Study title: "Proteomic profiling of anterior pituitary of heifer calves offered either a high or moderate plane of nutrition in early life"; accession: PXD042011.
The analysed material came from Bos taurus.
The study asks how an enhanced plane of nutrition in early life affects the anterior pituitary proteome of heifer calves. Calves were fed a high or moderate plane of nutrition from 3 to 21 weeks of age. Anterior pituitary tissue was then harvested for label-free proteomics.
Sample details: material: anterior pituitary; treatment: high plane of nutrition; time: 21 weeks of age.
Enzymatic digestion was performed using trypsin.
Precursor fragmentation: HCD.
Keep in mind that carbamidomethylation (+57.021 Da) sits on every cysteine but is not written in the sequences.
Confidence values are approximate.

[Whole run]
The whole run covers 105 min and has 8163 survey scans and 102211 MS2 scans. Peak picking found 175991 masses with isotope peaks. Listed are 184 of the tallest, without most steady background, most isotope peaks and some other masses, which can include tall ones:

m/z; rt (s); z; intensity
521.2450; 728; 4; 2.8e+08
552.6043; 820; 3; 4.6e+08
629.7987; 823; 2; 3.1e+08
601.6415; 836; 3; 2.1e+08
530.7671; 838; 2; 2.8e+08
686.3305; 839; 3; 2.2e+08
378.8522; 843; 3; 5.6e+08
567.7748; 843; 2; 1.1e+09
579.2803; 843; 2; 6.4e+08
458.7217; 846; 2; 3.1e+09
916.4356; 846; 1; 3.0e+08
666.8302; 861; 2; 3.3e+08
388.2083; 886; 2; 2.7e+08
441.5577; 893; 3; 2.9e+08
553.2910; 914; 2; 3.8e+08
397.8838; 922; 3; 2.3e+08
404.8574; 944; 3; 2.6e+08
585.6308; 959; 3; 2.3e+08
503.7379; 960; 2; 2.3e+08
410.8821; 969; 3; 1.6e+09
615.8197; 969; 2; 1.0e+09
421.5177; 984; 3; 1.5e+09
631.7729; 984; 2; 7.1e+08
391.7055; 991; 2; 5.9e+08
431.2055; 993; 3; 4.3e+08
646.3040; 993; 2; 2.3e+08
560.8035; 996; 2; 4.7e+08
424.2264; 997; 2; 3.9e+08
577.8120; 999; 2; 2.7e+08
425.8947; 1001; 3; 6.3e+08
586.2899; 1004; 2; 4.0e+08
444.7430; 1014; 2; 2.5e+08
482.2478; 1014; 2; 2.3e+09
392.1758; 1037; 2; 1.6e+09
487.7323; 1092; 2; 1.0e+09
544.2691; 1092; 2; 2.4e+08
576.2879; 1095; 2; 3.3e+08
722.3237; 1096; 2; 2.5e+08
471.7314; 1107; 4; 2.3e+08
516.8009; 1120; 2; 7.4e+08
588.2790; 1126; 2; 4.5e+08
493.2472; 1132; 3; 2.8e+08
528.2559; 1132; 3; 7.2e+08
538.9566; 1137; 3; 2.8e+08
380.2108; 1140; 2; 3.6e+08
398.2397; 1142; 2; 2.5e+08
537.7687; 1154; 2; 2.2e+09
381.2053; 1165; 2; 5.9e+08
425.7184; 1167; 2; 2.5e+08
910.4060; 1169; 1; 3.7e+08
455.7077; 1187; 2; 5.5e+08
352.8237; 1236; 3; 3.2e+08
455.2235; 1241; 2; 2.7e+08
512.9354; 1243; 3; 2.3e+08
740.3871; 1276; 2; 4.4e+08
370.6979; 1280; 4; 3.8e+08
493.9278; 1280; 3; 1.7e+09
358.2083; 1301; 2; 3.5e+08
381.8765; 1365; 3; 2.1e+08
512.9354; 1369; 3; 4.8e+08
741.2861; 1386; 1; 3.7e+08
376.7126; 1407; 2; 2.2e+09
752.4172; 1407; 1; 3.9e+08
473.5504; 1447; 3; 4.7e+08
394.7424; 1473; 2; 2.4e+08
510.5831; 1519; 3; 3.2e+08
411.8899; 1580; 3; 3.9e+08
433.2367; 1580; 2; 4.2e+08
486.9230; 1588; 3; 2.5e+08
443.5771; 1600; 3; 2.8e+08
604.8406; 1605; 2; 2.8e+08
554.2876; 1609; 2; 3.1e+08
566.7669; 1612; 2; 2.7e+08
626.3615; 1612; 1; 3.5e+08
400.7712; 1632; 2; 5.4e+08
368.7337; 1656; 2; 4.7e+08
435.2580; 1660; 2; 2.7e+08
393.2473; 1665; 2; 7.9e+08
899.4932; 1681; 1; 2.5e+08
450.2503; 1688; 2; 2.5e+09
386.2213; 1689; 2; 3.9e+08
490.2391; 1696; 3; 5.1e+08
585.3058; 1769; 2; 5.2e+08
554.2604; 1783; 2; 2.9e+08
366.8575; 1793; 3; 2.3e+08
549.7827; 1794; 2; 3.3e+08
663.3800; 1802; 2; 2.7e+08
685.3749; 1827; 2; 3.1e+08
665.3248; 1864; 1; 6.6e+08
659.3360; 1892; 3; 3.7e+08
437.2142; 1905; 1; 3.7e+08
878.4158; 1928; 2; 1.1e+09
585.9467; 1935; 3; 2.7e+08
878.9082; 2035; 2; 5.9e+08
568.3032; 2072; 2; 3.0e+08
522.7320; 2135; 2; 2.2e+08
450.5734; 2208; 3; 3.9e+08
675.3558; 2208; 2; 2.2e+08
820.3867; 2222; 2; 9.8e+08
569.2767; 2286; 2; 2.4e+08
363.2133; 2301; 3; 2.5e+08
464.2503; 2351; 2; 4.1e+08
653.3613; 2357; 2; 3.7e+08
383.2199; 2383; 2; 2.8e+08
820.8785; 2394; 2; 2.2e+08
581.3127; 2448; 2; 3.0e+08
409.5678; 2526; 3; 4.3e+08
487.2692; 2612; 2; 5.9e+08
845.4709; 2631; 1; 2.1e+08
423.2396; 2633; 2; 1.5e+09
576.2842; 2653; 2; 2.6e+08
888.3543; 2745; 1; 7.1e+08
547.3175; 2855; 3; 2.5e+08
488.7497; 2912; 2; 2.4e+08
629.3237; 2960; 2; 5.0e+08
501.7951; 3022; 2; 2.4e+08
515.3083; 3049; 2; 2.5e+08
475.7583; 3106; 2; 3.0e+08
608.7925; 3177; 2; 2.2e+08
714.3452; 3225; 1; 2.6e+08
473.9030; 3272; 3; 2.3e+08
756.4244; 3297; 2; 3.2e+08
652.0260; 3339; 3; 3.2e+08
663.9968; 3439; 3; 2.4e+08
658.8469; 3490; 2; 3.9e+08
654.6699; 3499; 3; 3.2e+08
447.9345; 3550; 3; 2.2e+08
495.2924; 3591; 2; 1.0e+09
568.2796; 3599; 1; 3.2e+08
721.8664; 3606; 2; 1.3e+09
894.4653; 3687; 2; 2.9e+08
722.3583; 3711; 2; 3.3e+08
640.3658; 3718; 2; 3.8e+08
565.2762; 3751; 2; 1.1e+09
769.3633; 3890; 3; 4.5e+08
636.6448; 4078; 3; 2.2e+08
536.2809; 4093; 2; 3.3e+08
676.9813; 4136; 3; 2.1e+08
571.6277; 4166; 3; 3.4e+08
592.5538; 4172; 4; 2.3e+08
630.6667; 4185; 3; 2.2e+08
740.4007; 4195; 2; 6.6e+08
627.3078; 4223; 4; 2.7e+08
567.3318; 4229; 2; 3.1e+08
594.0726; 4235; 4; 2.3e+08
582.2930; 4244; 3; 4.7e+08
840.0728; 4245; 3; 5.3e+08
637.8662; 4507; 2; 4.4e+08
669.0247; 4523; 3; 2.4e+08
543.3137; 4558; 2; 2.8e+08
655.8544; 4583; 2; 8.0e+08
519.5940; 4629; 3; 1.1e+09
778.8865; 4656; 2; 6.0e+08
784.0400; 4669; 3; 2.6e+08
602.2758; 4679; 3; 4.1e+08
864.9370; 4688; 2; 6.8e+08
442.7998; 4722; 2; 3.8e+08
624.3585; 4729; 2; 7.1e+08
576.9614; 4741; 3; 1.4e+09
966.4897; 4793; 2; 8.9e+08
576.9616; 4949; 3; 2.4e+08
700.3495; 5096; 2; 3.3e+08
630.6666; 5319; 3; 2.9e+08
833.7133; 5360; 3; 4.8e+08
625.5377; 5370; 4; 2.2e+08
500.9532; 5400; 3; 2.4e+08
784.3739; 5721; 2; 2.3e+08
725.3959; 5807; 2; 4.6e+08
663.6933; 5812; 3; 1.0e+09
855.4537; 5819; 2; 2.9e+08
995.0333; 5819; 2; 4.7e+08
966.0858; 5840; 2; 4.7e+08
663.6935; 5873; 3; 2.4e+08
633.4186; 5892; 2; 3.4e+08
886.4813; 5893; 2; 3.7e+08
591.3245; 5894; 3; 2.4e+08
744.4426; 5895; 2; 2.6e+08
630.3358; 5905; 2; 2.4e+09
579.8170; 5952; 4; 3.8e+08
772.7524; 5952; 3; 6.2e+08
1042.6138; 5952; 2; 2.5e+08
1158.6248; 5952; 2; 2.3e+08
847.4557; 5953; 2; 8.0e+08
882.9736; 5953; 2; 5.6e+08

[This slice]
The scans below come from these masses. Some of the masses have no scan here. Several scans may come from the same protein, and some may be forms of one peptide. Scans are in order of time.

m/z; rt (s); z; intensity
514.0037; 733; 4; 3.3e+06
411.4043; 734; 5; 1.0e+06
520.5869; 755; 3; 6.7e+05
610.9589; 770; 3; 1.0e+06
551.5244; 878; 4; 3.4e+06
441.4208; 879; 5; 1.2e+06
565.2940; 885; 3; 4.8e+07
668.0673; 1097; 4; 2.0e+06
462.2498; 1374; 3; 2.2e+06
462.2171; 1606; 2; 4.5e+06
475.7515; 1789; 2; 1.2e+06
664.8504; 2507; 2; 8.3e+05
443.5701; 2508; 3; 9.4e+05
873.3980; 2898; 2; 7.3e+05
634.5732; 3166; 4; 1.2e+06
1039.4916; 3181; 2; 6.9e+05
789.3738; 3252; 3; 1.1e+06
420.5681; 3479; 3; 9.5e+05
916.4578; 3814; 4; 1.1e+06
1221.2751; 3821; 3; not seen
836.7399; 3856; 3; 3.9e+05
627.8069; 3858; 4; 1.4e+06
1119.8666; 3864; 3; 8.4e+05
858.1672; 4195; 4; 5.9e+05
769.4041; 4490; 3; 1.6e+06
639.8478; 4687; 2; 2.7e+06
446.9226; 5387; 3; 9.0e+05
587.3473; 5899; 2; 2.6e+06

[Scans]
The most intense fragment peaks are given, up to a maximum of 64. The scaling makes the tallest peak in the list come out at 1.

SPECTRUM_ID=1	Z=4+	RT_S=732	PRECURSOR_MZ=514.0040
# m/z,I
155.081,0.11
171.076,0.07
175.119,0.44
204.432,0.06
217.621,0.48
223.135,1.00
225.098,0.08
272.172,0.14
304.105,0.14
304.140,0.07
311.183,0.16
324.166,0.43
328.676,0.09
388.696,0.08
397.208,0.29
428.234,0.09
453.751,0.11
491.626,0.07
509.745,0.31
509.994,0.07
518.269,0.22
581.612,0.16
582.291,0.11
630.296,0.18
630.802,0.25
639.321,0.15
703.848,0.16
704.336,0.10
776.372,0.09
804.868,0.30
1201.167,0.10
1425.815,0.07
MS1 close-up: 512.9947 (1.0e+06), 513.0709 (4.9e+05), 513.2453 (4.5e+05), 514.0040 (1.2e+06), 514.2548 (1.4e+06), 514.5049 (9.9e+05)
Fragment assignments: {"175.119": "y1 +R", "223.135": "y3++ +NR", "324.166": "y5++ +SD", "776.372": "y6 +E", "509.745": "y8++ +QN", "630.802": "y10++ +IE", "581.612": "y15+++", "155.081": "b2 +GP", "311.183": "b3 +R", "397.208": "b8++", "453.751": "b9++ +I", "518.269": "b10++ +E", "639.321": "b12++ +QN", "703.848": "b13++ +E", "804.868": "b15++ +SD", "428.234": "y3-NH3", "630.296": "y5-NH3", "388.696": "b8-NH3++"}
Match: GPRPGRGDIEQNESDNRR (high)
Source protein: Ras GTPase-activating protein-binding protein 2 (G3BP2, F6R199)

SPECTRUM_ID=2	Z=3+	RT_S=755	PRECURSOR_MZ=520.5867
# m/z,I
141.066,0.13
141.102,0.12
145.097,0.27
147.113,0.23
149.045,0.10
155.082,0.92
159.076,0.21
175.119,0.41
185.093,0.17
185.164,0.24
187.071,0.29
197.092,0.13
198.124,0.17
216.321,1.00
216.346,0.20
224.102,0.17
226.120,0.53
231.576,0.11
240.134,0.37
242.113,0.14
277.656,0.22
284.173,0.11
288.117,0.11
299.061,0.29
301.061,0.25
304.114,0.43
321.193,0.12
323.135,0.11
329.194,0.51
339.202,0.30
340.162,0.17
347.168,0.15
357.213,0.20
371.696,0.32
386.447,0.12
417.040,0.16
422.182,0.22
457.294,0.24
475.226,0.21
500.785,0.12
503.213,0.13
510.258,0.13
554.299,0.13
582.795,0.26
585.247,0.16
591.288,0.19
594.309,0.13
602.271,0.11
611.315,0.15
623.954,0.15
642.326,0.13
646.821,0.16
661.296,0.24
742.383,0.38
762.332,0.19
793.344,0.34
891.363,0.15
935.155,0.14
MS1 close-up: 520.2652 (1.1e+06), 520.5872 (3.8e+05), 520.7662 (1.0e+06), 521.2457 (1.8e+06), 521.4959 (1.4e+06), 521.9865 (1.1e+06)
Fragment assignments: {"147.113": "y1 +K", "284.173": "y2 +H", "591.288": "y5 +SYG", "793.344": "y7 +SD", "602.271": "y11++", "357.213": "b3 +EKV", "240.134": "b2-H2O", "339.202": "b3-H2O"}
Match: EKVPQNASDSYGHK (fairly high)
Source protein: Pleiotropic regulator 1 (PLRG1, Q2KID6)

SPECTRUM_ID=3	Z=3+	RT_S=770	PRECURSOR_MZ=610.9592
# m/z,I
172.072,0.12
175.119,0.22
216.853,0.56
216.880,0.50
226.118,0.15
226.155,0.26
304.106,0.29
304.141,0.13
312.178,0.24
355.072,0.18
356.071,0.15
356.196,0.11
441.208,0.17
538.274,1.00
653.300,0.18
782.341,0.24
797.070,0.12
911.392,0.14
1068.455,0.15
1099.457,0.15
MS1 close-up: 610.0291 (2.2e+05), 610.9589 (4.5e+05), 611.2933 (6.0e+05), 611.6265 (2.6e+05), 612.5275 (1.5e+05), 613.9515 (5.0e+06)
Fragment assignments: {"175.119": "y1 +R", "312.178": "y2 +H", "538.274": "y4 +PE", "653.300": "y5 +D", "782.341": "y6 +E", "911.392": "y7 +E", "1099.457": "y9 +ST", "226.155": "b2 +KP", "226.118": "int PQ"}
Match: KPPPSPQSTEEDPEHR (high)
Source protein: Protein OS-9 (OS9, Q3MHX6)

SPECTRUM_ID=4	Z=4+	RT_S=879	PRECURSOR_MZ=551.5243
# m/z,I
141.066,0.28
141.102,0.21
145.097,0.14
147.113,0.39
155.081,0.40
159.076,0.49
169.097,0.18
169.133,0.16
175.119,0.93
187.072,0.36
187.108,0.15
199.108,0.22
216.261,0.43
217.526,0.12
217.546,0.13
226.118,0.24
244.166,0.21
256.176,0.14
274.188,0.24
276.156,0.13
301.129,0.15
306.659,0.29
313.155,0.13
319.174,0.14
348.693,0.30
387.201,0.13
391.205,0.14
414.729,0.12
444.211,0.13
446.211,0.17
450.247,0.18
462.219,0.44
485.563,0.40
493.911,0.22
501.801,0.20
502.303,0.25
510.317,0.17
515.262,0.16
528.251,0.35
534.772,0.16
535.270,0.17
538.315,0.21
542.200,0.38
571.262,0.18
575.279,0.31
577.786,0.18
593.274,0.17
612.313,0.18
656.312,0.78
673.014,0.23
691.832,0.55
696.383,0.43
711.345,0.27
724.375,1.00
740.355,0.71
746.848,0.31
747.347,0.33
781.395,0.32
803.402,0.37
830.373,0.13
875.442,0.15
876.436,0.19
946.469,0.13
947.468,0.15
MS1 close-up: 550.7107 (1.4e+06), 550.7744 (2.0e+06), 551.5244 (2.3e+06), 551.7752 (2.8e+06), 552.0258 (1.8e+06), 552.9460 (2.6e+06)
Fragment assignments: {"175.119": "y1 +R", "387.201": "y3 +PD", "515.262": "y5 +GA", "612.313": "y6 +P", "306.659": "y6++", "534.772": "y9++ +YRH", "656.312": "y12++ +GGE", "691.832": "y13++ +A", "740.355": "y14++ +P", "493.911": "y14+++", "673.014": "y19+++", "711.345": "y20+++ +D", "187.072": "b2 +AD", "528.251": "b5 +ANR", "313.155": "b6++ +P", "724.375": "b7 +V", "781.395": "y15-NH3++", "803.402": "b8-H2O", "875.442": "b9-NH3", "159.076": "a2", "696.383": "a7", "141.102": "int PA-CO", "155.081": "int PG", "169.097": "int PA", "226.118": "int PAG", "535.270": "y9++ 13C"}
Match: ADANRPVPAGGEYRHPGAPDR (high)
Source protein: Pleiotropic regulator 1 (PLRG1, Q2KID6)

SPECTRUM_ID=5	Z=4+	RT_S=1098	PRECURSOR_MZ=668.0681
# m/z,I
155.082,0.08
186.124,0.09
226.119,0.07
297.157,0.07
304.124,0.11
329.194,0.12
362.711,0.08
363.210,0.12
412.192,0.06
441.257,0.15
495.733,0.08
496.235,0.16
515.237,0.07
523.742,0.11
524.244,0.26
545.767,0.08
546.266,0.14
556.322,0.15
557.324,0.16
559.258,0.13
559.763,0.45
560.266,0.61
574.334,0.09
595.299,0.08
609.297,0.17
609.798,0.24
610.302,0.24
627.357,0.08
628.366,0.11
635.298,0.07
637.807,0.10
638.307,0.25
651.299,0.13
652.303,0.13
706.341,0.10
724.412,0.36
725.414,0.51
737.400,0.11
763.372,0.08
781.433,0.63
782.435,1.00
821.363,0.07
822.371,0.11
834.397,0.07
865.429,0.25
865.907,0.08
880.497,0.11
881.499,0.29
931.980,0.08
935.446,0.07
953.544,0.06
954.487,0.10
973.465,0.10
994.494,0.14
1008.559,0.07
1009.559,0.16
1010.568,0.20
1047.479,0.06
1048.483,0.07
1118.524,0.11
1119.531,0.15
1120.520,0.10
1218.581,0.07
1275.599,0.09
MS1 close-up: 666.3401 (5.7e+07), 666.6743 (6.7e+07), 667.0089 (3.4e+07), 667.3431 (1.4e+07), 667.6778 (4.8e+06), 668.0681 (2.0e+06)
Fragment assignments: {"973.465": "y8", "186.124": "b2 +GK"}
Match: GKPNTGQEQPGDSATEVPSREPEMK (low)
Source protein: Protein OS-9 (OS9, Q3MHX6), if the peptide is right

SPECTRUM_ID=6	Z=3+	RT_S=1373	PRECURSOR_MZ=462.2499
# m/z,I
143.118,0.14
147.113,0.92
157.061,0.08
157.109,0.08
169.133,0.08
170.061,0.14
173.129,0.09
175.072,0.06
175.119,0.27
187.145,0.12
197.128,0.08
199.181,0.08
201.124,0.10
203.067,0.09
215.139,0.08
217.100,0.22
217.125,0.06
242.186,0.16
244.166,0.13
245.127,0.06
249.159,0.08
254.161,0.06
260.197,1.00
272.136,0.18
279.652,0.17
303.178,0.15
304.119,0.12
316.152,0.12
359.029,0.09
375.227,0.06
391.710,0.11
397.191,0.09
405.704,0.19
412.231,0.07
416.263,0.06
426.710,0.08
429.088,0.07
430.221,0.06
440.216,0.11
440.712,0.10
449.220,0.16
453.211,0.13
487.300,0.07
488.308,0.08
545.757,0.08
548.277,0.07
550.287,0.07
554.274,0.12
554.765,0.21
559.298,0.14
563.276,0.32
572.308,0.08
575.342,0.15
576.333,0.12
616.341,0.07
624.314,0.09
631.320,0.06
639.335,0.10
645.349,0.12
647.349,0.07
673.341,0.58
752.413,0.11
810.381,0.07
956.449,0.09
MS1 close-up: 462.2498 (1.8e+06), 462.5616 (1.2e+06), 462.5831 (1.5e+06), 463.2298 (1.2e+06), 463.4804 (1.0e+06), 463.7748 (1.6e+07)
Fragment assignments: {"147.113": "y1 +K", "260.197": "y2 +L", "375.227": "y3 +D", "488.308": "y4 +L", "575.342": "y5 +S", "254.161": "b2 +RP", "412.231": "b4 +GT", "559.298": "b5 +F", "673.341": "b6 +N", "405.704": "b7++ +H", "449.220": "b8++ +S", "563.276": "b10++ +LD", "242.186": "y2-H2O", "397.191": "b7-NH3++", "440.216": "b8-H2O++", "554.274": "b10-H2O++", "554.765": "b10-NH3++", "645.349": "a6", "173.129": "int SL-CO", "201.124": "int SL", "316.152": "int SLD", "453.211": "int HSLD"}
Match: RPGTFNHSLDLK (high)
Source protein: Acetyl-coenzyme A transporter 1 (SLC33A1, Q0VCP0)

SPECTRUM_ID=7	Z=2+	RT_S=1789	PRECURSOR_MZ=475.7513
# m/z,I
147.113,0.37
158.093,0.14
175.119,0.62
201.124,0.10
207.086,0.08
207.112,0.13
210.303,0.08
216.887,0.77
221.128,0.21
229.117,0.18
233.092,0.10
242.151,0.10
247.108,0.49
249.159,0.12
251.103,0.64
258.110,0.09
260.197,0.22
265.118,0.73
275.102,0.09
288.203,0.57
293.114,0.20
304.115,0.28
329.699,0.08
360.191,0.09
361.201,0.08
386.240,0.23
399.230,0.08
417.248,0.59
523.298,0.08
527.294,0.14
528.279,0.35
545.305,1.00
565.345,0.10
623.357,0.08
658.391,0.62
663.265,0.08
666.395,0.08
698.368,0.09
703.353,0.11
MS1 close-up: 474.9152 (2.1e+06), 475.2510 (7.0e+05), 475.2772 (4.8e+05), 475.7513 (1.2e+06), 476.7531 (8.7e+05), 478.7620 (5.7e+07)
Fragment assignments: {"175.119": "y1 +R", "288.203": "y2 +L", "417.248": "y3 +E", "545.305": "y4 +Q", "658.391": "y5 +I", "329.699": "y5++", "293.114": "b2 +EY", "158.093": "y1-NH3", "399.230": "y3-H2O", "527.294": "y4-H2O", "528.279": "y4-NH3", "275.102": "b2-H2O", "265.118": "a2", "242.151": "int IQ", "258.110": "int QE"}
Match: EYIQELR (high)
Source protein: Large ribosomal subunit protein uL22m (MRPL22, Q3SZX5)

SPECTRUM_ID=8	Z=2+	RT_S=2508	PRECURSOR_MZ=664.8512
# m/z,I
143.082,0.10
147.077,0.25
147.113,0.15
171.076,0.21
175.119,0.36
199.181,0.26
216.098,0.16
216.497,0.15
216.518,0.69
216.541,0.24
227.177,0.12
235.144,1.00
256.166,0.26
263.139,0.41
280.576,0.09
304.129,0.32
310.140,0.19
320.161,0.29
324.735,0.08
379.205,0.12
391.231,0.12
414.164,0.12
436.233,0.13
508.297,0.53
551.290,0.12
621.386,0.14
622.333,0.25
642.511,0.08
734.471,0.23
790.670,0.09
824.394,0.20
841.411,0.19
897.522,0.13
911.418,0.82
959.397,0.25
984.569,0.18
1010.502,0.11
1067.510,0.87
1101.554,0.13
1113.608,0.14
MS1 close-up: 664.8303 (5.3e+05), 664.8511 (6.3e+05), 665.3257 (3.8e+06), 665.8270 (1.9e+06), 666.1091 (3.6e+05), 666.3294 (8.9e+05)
Fragment assignments: {"175.119": "y1 +R", "508.297": "y4 +PHV", "621.386": "y5 +I", "734.471": "y6 +L", "897.522": "y7 +Y", "984.569": "y8 +S", "1113.608": "y9 +E", "216.098": "b2 +NT", "414.164": "b4-H2O"}
Match: NTESYLIPHVR (high)
Source protein: Platelet endothelial cell adhesion molecule (PECAM1, P51866)

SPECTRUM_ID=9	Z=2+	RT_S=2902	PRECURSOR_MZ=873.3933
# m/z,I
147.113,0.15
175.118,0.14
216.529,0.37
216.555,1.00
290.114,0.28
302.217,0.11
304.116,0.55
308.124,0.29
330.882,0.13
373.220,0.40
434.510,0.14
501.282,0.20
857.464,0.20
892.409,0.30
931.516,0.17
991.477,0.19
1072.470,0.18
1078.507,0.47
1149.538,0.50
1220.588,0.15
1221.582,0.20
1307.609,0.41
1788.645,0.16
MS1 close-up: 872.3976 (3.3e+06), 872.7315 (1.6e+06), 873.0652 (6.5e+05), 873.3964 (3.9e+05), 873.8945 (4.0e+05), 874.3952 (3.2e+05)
Fragment assignments: {"175.118": "y1 +R", "373.220": "y3 +PT", "501.282": "y4 +Q", "892.409": "y7 +DFE", "991.477": "y8 +V", "1078.507": "y9 +S", "1149.538": "y10 +A", "1220.588": "y11 +A", "1307.609": "y12 +S", "308.124": "b3 +YSG", "290.114": "b3-H2O", "1221.582": "y11 13C"}
Match: YSGMSAASVDFEQPTR (high)
Source protein: RNA-binding protein 10 (RBM10, A0A3Q1NN09)

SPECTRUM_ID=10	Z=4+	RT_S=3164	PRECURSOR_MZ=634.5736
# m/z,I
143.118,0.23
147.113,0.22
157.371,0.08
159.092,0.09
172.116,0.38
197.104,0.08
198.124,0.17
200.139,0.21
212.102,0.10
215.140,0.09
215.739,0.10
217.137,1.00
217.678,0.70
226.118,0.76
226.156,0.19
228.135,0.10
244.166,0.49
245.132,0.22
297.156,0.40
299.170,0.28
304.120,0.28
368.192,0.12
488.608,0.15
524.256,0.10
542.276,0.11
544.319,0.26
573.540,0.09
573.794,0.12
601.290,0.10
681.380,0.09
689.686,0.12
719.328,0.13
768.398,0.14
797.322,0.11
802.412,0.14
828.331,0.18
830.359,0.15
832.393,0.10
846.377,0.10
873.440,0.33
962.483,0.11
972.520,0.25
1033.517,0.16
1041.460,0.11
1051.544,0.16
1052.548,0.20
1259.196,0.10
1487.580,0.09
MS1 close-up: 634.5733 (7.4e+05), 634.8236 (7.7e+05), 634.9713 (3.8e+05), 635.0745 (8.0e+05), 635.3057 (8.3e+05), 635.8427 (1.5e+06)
Fragment assignments: {"544.319": "y5", "681.380": "y6 +H", "768.398": "y7 +S", "488.608": "y13+++", "962.483": "y17++", "1033.517": "y19++ +AA", "573.540": "y21++++ +PQ", "245.132": "b2 +ML", "524.256": "b5-NH3", "217.137": "a2", "297.156": "int PQA", "299.170": "int GQL", "368.192": "int PQAA", "573.794": "y21++++ 13C"}
Match: MLPQAATEDDIRGQLQSHGIQAR (fairly high)
Source protein: RNA-binding protein 10 (RBM10, A0A3Q1NN09)

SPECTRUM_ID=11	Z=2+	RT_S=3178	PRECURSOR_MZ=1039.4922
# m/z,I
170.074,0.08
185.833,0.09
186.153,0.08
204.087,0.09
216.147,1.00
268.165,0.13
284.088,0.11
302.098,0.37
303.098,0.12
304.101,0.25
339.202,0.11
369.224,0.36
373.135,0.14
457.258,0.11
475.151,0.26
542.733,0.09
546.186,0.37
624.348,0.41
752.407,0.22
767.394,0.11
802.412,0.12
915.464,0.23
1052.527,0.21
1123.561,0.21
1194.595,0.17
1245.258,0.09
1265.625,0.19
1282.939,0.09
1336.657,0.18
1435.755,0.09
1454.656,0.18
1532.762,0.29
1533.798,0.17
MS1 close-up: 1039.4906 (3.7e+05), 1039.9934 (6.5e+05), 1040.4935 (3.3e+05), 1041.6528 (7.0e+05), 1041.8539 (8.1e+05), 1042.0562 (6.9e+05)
Fragment assignments: {"369.224": "y3 +PPR", "624.348": "y6 +PAS", "752.407": "y7 +Q", "915.464": "y8 +Y", "1052.527": "y9 +H", "1123.561": "y10 +A", "1194.595": "y11 +A", "1265.625": "y12 +A", "1336.657": "y13 +A", "1435.755": "y14 +V", "802.412": "y16++ +AP", "303.098": "b2 +(ac)-ME", "475.151": "b4 +GD", "546.186": "b5 +A", "1454.656": "b14", "268.165": "int APV", "284.088": "int EGD-H2O", "302.098": "int EGD", "339.202": "int APVA", "373.135": "int EGDA"}
Match: (ac)-MEGDAPVAAAAHYQPASPPR (high)
Source protein: Protein N-terminal glutamine amidohydrolase (NTAQ1, Q3T0D3)

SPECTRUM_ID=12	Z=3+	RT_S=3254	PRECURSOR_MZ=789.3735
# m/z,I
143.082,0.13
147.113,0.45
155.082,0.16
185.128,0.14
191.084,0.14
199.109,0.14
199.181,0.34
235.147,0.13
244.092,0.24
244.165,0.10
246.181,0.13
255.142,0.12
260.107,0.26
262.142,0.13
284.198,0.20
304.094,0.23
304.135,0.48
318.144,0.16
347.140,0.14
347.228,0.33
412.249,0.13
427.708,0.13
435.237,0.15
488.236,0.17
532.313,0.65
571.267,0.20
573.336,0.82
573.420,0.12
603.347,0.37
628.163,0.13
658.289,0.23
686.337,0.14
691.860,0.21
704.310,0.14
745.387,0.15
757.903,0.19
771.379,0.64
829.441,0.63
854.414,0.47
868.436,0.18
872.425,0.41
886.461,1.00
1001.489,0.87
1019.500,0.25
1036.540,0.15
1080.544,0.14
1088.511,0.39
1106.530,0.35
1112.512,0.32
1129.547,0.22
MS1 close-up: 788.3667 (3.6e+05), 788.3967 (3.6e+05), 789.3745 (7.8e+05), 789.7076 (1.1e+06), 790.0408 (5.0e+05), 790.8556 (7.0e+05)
Fragment assignments: {"147.113": "y1 +K", "246.181": "y2 +V", "347.228": "y3 +T", "532.313": "y5 +GQ", "603.347": "y6 +A", "829.441": "y8 +PE", "886.461": "y9 +G", "1001.489": "y10 +D", "1129.547": "y11 +Q", "571.267": "b5", "658.289": "b6 +S", "771.379": "b7 +L", "872.425": "b8 +T", "1019.500": "b9 +F", "1106.530": "b10 +S", "1112.512": "y11-NH3", "854.414": "b8-H2O", "427.708": "b8-H2O++", "1088.511": "b10-H2O", "155.082": "int GP", "244.092": "int QD", "260.107": "int MQ", "347.140": "int SMQ"}
Match: HFQGTSLTFSMQDGPEAGQTVK (high)
Source protein: Bis(5'-adenosyl)-triphosphatase (FHIT, Q1KZG4)

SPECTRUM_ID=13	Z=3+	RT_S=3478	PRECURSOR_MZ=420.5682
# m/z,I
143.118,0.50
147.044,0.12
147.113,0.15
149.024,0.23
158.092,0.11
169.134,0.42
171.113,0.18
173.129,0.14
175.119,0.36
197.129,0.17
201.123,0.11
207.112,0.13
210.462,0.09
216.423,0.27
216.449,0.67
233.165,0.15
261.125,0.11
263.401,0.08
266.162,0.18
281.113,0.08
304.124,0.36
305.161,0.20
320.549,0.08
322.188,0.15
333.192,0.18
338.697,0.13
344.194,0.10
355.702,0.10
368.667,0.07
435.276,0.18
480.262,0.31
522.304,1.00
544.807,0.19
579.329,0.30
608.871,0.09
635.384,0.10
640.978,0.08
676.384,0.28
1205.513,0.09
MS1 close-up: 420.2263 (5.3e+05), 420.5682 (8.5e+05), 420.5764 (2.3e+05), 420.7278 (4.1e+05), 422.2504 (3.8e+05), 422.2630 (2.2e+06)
Fragment assignments: {"175.119": "y1 +R", "322.188": "y2 +F", "435.276": "y3 +L", "522.304": "y4 +S", "635.384": "y5 +I", "266.162": "b2 +HK", "158.092": "y1-NH3", "305.161": "y2-NH3"}
Match: HKPDFISLFR (high)
Source protein: Nucleoporin 205 (NUP205, A0A3Q1N4S4)

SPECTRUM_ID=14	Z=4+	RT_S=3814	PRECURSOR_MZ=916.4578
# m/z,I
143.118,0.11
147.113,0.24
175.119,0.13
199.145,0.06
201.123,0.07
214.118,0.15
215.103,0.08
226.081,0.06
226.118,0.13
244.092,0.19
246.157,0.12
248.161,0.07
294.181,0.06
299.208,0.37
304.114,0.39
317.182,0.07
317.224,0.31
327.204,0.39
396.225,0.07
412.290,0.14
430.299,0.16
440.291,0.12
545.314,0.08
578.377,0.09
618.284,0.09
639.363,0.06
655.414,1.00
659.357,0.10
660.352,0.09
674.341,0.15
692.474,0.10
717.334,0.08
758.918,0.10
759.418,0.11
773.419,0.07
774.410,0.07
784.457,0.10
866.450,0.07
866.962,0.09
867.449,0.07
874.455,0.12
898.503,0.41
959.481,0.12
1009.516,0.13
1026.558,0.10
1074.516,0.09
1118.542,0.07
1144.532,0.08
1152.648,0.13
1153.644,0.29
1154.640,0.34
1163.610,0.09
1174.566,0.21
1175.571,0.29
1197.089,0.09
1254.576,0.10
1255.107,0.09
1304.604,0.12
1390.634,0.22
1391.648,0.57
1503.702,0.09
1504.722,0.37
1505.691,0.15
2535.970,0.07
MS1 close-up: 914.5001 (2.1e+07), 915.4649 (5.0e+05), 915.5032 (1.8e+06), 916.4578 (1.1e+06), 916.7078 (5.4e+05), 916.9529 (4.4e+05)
Fragment assignments: {"147.113": "y1 +K", "430.299": "y4 +LGL", "655.414": "y6 +PQ", "784.457": "y7 +E", "898.503": "y8 +N", "1026.558": "y9 +Q", "578.377": "b5", "545.314": "b9++", "758.918": "b13++", "1197.089": "b22++", "299.208": "y3-H2O", "412.290": "y4-H2O", "294.181": "int PPV", "396.225": "int PQLG", "759.418": "b13++ 13C"}
Match: RKPPVPLDWAEVQSQGEETSASDQQNEPQLGLK at M+1 (fairly high)
Source protein: SUMO-activating enzyme subunit 2 (UBA2, A4FV12)

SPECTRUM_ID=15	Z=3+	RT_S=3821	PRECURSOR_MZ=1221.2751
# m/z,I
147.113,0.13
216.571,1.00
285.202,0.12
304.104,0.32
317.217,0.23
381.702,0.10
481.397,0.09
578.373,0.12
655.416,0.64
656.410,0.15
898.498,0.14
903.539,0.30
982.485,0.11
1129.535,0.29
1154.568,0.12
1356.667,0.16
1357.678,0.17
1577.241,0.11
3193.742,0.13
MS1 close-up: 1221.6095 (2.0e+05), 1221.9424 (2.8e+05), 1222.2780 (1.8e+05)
Fragment assignments: {"147.113": "y1 +K", "317.217": "y3 +GL", "655.416": "y6 +PQL", "898.498": "y8 +NE", "1356.667": "y12", "285.202": "b2 +RK", "578.373": "b5 +PPV", "903.539": "b8 +PLD", "1357.678": "y12 13C"}
Match: RKPPVPLDWAEVQSQGEETSASDQQNEPQLGLK (fairly high)
Source protein: SUMO-activating enzyme subunit 2 (UBA2, A4FV12)

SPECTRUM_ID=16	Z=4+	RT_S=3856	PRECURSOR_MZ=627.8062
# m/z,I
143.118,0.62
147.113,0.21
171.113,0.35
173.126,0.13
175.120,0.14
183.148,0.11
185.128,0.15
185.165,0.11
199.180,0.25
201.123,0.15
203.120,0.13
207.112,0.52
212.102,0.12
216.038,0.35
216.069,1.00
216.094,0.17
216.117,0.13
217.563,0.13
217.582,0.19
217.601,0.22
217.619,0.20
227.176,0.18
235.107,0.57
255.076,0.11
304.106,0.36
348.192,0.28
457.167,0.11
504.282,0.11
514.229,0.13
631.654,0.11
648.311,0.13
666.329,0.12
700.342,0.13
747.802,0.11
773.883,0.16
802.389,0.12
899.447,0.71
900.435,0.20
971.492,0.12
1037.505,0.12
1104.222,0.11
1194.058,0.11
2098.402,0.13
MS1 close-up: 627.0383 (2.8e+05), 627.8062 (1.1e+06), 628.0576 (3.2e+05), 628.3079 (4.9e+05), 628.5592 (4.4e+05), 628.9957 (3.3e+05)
Fragment assignments: {"175.120": "y1 +R", "802.389": "y6", "899.447": "y7 +P", "700.342": "y11++", "773.883": "y12++ +F", "235.107": "b2 +YA", "348.192": "b3 +L", "648.311": "y5-NH3", "207.112": "a2"}
Match: YALLSNDNAFLSYHPHQFSQR (fairly high)
Source protein: Alpha-L-iduronidase (IDUA, E1BDR2)

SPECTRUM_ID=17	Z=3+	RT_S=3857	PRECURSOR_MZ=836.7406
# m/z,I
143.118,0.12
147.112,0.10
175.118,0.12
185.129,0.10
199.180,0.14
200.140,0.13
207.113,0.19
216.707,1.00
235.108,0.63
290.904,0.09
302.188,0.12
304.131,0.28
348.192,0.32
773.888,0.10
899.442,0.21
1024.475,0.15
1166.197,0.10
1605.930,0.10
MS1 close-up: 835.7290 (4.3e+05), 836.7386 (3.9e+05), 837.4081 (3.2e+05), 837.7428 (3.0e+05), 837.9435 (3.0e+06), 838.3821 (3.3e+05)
The same neutral mass as scan 16, in a different charge state and at about the same time. The peaks in common include scan 16's b2, b3, y1, y7 and y12++.
Fragment assignments: {"175.118": "y1 +R", "899.442": "y7", "773.888": "y12++", "1024.475": "y17++", "235.108": "b2 +YA", "348.192": "b3 +L", "207.113": "a2", "185.129": "int AL"}
Match: YALLSNDNAFLSYHPHQFSQR (fairly high)
Source protein: Alpha-L-iduronidase (IDUA, E1BDR2)

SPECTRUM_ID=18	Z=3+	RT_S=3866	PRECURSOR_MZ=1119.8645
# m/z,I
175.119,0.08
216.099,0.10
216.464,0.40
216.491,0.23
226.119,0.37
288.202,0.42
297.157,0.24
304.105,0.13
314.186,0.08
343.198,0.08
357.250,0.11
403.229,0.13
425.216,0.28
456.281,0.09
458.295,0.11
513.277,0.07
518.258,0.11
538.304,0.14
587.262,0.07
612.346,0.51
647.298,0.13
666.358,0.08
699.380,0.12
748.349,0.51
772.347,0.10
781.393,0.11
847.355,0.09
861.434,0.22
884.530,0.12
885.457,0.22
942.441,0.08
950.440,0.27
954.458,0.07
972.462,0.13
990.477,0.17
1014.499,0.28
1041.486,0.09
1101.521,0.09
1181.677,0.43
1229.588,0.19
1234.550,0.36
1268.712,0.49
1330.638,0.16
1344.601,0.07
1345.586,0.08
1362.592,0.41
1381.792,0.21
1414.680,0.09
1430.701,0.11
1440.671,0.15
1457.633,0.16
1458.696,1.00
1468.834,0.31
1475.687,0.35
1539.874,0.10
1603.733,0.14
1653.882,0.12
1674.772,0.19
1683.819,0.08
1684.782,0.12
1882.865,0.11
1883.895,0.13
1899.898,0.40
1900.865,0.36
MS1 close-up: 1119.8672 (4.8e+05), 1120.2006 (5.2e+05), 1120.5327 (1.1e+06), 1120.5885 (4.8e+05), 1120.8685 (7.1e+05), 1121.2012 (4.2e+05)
Fragment assignments: {"175.119": "y1 +R", "288.202": "y2 +L", "403.229": "y3 +D", "518.258": "y4 +D", "647.298": "y5 +E", "748.349": "y6 +T", "861.434": "y7 +I", "990.477": "y8 +E", "1234.550": "y10 +DE", "1362.592": "y11 +Q", "1475.687": "y12 +L", "1603.733": "y13 +Q", "1674.772": "y14 +A", "1899.898": "y16 +PQ", "950.440": "y16++", "513.277": "b4", "612.346": "b5 +V", "699.380": "b6 +S", "885.457": "b7 +W", "1014.499": "b8 +E", "1101.521": "b9 +S", "1229.588": "b10 +Q", "1330.638": "b11 +T", "1458.696": "b12 +Q", "1683.819": "b14 +PQ", "972.462": "y8-H2O", "1344.601": "y11-H2O", "1345.586": "y11-NH3", "1882.865": "y16-NH3", "1440.671": "b12-H2O", "1430.701": "a12", "216.099": "int SQ", "226.119": "int QP", "297.157": "int PQA", "425.216": "int QPQA", "666.358": "int PQAQLQ"}
Match: ERNLVSWESQTQPQAQLQDEEITEDDLR (high)
Source protein: Syntaxin-7 (STX7, Q3ZBT5)

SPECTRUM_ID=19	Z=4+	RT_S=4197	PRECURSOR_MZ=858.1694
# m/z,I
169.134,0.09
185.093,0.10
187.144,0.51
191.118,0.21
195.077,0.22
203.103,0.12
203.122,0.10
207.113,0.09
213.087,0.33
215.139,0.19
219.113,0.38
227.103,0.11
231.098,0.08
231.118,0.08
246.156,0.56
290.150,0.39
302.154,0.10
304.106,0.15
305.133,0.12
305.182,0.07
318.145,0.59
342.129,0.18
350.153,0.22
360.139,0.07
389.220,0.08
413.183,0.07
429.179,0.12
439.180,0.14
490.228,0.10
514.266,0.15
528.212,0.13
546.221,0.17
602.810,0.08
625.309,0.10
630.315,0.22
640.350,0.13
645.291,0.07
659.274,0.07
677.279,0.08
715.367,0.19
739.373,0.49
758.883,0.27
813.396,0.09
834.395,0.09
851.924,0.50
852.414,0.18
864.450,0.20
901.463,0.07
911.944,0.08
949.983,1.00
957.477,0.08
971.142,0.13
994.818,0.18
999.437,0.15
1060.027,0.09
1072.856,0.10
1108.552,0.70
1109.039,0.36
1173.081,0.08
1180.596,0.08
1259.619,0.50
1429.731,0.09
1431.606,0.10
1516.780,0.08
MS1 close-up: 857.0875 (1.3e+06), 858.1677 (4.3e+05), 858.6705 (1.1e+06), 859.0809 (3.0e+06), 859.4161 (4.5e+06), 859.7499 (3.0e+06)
Fragment assignments: {"813.396": "y7", "999.437": "y9 +GE", "1431.606": "y13", "219.113": "b2 +FA", "350.153": "b3 +M", "191.118": "a2"}
Match: FAMVAPDVQIEDGKGTILISSEEGETEANNHK (low)
Source protein: SUMO-activating enzyme subunit 2 (UBA2, A4FV12), if the peptide is right

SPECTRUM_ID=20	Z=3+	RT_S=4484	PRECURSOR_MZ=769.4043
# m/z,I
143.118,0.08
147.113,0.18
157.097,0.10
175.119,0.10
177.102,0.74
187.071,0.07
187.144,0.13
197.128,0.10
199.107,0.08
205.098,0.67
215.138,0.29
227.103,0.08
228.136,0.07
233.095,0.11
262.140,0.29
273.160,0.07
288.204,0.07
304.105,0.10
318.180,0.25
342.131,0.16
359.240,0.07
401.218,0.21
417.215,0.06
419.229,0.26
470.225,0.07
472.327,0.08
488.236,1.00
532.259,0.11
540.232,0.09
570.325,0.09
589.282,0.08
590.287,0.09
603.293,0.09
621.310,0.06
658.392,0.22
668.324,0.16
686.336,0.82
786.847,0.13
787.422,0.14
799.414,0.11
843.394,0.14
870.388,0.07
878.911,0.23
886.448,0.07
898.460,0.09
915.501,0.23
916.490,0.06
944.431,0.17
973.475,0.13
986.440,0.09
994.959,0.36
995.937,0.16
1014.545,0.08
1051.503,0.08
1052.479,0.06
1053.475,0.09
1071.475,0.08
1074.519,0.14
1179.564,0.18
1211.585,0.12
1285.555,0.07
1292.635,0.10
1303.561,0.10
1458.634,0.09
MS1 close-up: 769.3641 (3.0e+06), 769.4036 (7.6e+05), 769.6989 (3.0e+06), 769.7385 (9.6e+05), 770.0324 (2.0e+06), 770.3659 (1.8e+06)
Fragment assignments: {"175.119": "y1 +R", "288.204": "y2 +I", "359.240": "y3 +A", "472.327": "y4 +L", "658.392": "y6 +GE", "787.422": "y7 +E", "915.501": "y8 +Q", "1014.545": "y9 +V", "1179.564": "b11", "590.287": "b11++", "1292.635": "b12 +L", "898.460": "y8-NH3"}
Match: LIEHGVNTAEDLVQEGELAIR (fairly high)
Source protein: Cytokine receptor-like factor 3 (CRLF3, E1BCF2)
Likely also present: GFITMALNSCHTSSLPTPEDK (3+, m/z 769.36): y1 147.113, b2 205.098, y2 262.140, b3 318.180, b4 419.229, y4 488.236, y5 589.282, b6 621.310, y6 686.336, y8 886.448, y11 1211.585

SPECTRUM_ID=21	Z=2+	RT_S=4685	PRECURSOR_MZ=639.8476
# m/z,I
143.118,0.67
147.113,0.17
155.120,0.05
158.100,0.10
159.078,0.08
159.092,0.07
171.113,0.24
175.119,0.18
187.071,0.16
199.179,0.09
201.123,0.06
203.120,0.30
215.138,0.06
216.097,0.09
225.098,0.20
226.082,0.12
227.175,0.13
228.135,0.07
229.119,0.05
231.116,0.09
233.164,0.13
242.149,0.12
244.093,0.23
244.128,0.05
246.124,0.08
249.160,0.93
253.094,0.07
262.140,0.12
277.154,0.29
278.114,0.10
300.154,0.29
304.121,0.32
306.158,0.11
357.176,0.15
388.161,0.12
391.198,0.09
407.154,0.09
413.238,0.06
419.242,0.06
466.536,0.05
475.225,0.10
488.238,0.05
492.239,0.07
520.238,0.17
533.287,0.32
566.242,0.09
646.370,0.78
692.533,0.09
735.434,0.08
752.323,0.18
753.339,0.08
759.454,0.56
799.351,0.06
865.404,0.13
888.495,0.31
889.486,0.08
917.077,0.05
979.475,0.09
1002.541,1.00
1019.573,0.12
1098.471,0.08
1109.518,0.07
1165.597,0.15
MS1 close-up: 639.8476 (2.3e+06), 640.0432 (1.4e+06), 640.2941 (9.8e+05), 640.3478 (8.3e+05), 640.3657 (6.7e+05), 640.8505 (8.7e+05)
Fragment assignments: {"175.119": "y1 +R", "306.158": "y2 +M", "419.242": "y3 +L", "533.287": "y4 +N", "646.370": "y5 +I", "759.454": "y6 +I", "888.495": "y7 +E", "1002.541": "y8 +N", "1165.597": "y9 +Y", "277.154": "b2 +LY", "391.198": "b3 +N", "520.238": "b4 +E", "249.160": "a2", "199.179": "int II-CO", "216.097": "int NE-CO", "226.082": "int NE-H2O", "227.175": "int II", "228.135": "int IN", "244.093": "int NE", "278.114": "int YN", "357.176": "int NEI", "407.154": "int YNE"}
Match: LYNEIINLMR (high)
Source protein: Lipase (LIPA, A6H713)
Likely also present: DALLLWCQMK (2+, m/z 639.32): y1 147.113, b2 187.071, b3 300.154, b4 413.238, y4 566.242, y5 752.323, y6 865.404

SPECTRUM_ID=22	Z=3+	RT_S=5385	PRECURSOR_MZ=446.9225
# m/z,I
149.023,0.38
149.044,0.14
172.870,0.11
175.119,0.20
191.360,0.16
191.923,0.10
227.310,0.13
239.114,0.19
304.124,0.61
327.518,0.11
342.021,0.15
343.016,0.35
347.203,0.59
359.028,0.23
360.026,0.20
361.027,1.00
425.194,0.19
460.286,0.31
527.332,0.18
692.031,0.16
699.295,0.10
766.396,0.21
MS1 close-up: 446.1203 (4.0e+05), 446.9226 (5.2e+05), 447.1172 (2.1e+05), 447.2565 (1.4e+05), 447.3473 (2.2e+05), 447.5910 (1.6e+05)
Fragment assignments: {"175.119": "y1 +R", "347.203": "y3 +TA", "460.286": "y4 +I", "239.114": "b2 +TH", "425.194": "b3 +W", "766.396": "b6 +LLD"}
Match: THWLLDLITAR (high)
Source protein: Alpha-L-iduronidase (IDUA, E1BDR2)

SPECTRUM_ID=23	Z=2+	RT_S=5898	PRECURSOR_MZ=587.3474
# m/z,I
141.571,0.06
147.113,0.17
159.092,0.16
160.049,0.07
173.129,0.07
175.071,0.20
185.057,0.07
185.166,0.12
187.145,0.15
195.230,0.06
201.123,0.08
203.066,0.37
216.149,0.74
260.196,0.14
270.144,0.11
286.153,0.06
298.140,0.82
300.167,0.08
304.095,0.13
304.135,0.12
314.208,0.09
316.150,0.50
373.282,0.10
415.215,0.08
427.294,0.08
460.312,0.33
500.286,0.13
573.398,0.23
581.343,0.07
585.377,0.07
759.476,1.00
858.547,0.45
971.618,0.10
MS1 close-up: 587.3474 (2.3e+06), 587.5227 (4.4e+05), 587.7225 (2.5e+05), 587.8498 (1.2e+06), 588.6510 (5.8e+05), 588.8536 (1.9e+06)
Fragment assignments: {"147.113": "y1 +K", "260.196": "y2 +I", "373.282": "y3 +L", "460.312": "y4 +S", "573.398": "y5 +L", "759.476": "y6 +W", "858.547": "y7 +V", "203.066": "b2 +DS", "316.150": "b3 +L", "415.215": "b4 +V", "185.057": "b2-H2O", "298.140": "b3-H2O", "175.071": "a2", "173.129": "int SL-CO", "201.123": "int SL", "286.153": "int VW", "314.208": "int LSL", "427.294": "int LSLI", "500.286": "int WLSL", "159.092": "immonium W"}
Match: DSLVWLSLIK (high)
Source protein: Deoxyribose-phosphate aldolase (DERA, Q3T0V9)

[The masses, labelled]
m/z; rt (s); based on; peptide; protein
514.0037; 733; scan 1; GPRPGRGDIEQNESDNRR; G3BP2
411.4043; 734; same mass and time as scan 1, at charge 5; GPRPGRGDIEQNESDNRR; G3BP2
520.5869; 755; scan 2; EKVPQNASDSYGHK; PLRG1
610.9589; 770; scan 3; KPPPSPQSTEEDPEHR; OS9
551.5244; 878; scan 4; ADANRPVPAGGEYRHPGAPDR; PLRG1
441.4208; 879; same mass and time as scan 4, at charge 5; ADANRPVPAGGEYRHPGAPDR; PLRG1
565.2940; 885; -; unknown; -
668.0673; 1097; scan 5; GKPNTGQEQPGDSATEVPSREPEMK (uncertain); OS9, if the peptide is right
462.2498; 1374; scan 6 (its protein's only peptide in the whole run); RPGTFNHSLDLK; SLC33A1 (rests on one peptide)
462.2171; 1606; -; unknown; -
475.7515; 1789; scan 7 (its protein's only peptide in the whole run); EYIQELR; MRPL22 (rests on one peptide)
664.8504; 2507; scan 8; NTESYLIPHVR; PECAM1
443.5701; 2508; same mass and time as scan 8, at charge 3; NTESYLIPHVR; PECAM1
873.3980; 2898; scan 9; YSGMSAASVDFEQPTR; RBM10
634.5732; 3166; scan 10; MLPQAATEDDIRGQLQSHGIQAR; RBM10
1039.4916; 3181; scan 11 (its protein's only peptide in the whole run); (ac)-MEGDAPVAAAAHYQPASPPR; NTAQ1 (rests on one peptide)
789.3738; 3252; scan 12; HFQGTSLTFSMQDGPEAGQTVK; FHIT
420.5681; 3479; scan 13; HKPDFISLFR; NUP205
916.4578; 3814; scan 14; RKPPVPLDWAEVQSQGEETSASDQQNEPQLGLK at M+1; UBA2
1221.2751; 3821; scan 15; RKPPVPLDWAEVQSQGEETSASDQQNEPQLGLK; UBA2
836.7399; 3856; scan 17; YALLSNDNAFLSYHPHQFSQR; IDUA
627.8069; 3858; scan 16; YALLSNDNAFLSYHPHQFSQR; IDUA
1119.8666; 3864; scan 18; ERNLVSWESQTQPQAQLQDEEITEDDLR; STX7
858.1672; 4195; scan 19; FAMVAPDVQIEDGKGTILISSEEGETEANNHK (uncertain); UBA2, if the peptide is right
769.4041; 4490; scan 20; LIEHGVNTAEDLVQEGELAIR; CRLF3
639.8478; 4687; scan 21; LYNEIINLMR; LIPA
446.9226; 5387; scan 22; THWLLDLITAR; IDUA
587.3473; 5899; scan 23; DSLVWLSLIK; DERA

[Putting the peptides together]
- Scans 2 and 4: 2 peptides of Pleiotropic regulator 1 (PLRG1, Q2KID6). These scans cover residues 67-80 and 137-157 of its 513 residues.
- Scans 9 and 10: 2 peptides of RNA-binding protein 10 (RBM10, A0A3Q1NN09). These scans cover residues 277-299 and 980-995 of its 1072 residues.
- Scans 16, 17 and 22: 2 peptides of Alpha-L-iduronidase (IDUA, E1BDR2). These scans cover residues 89-99 and 342-362 of its 651 residues.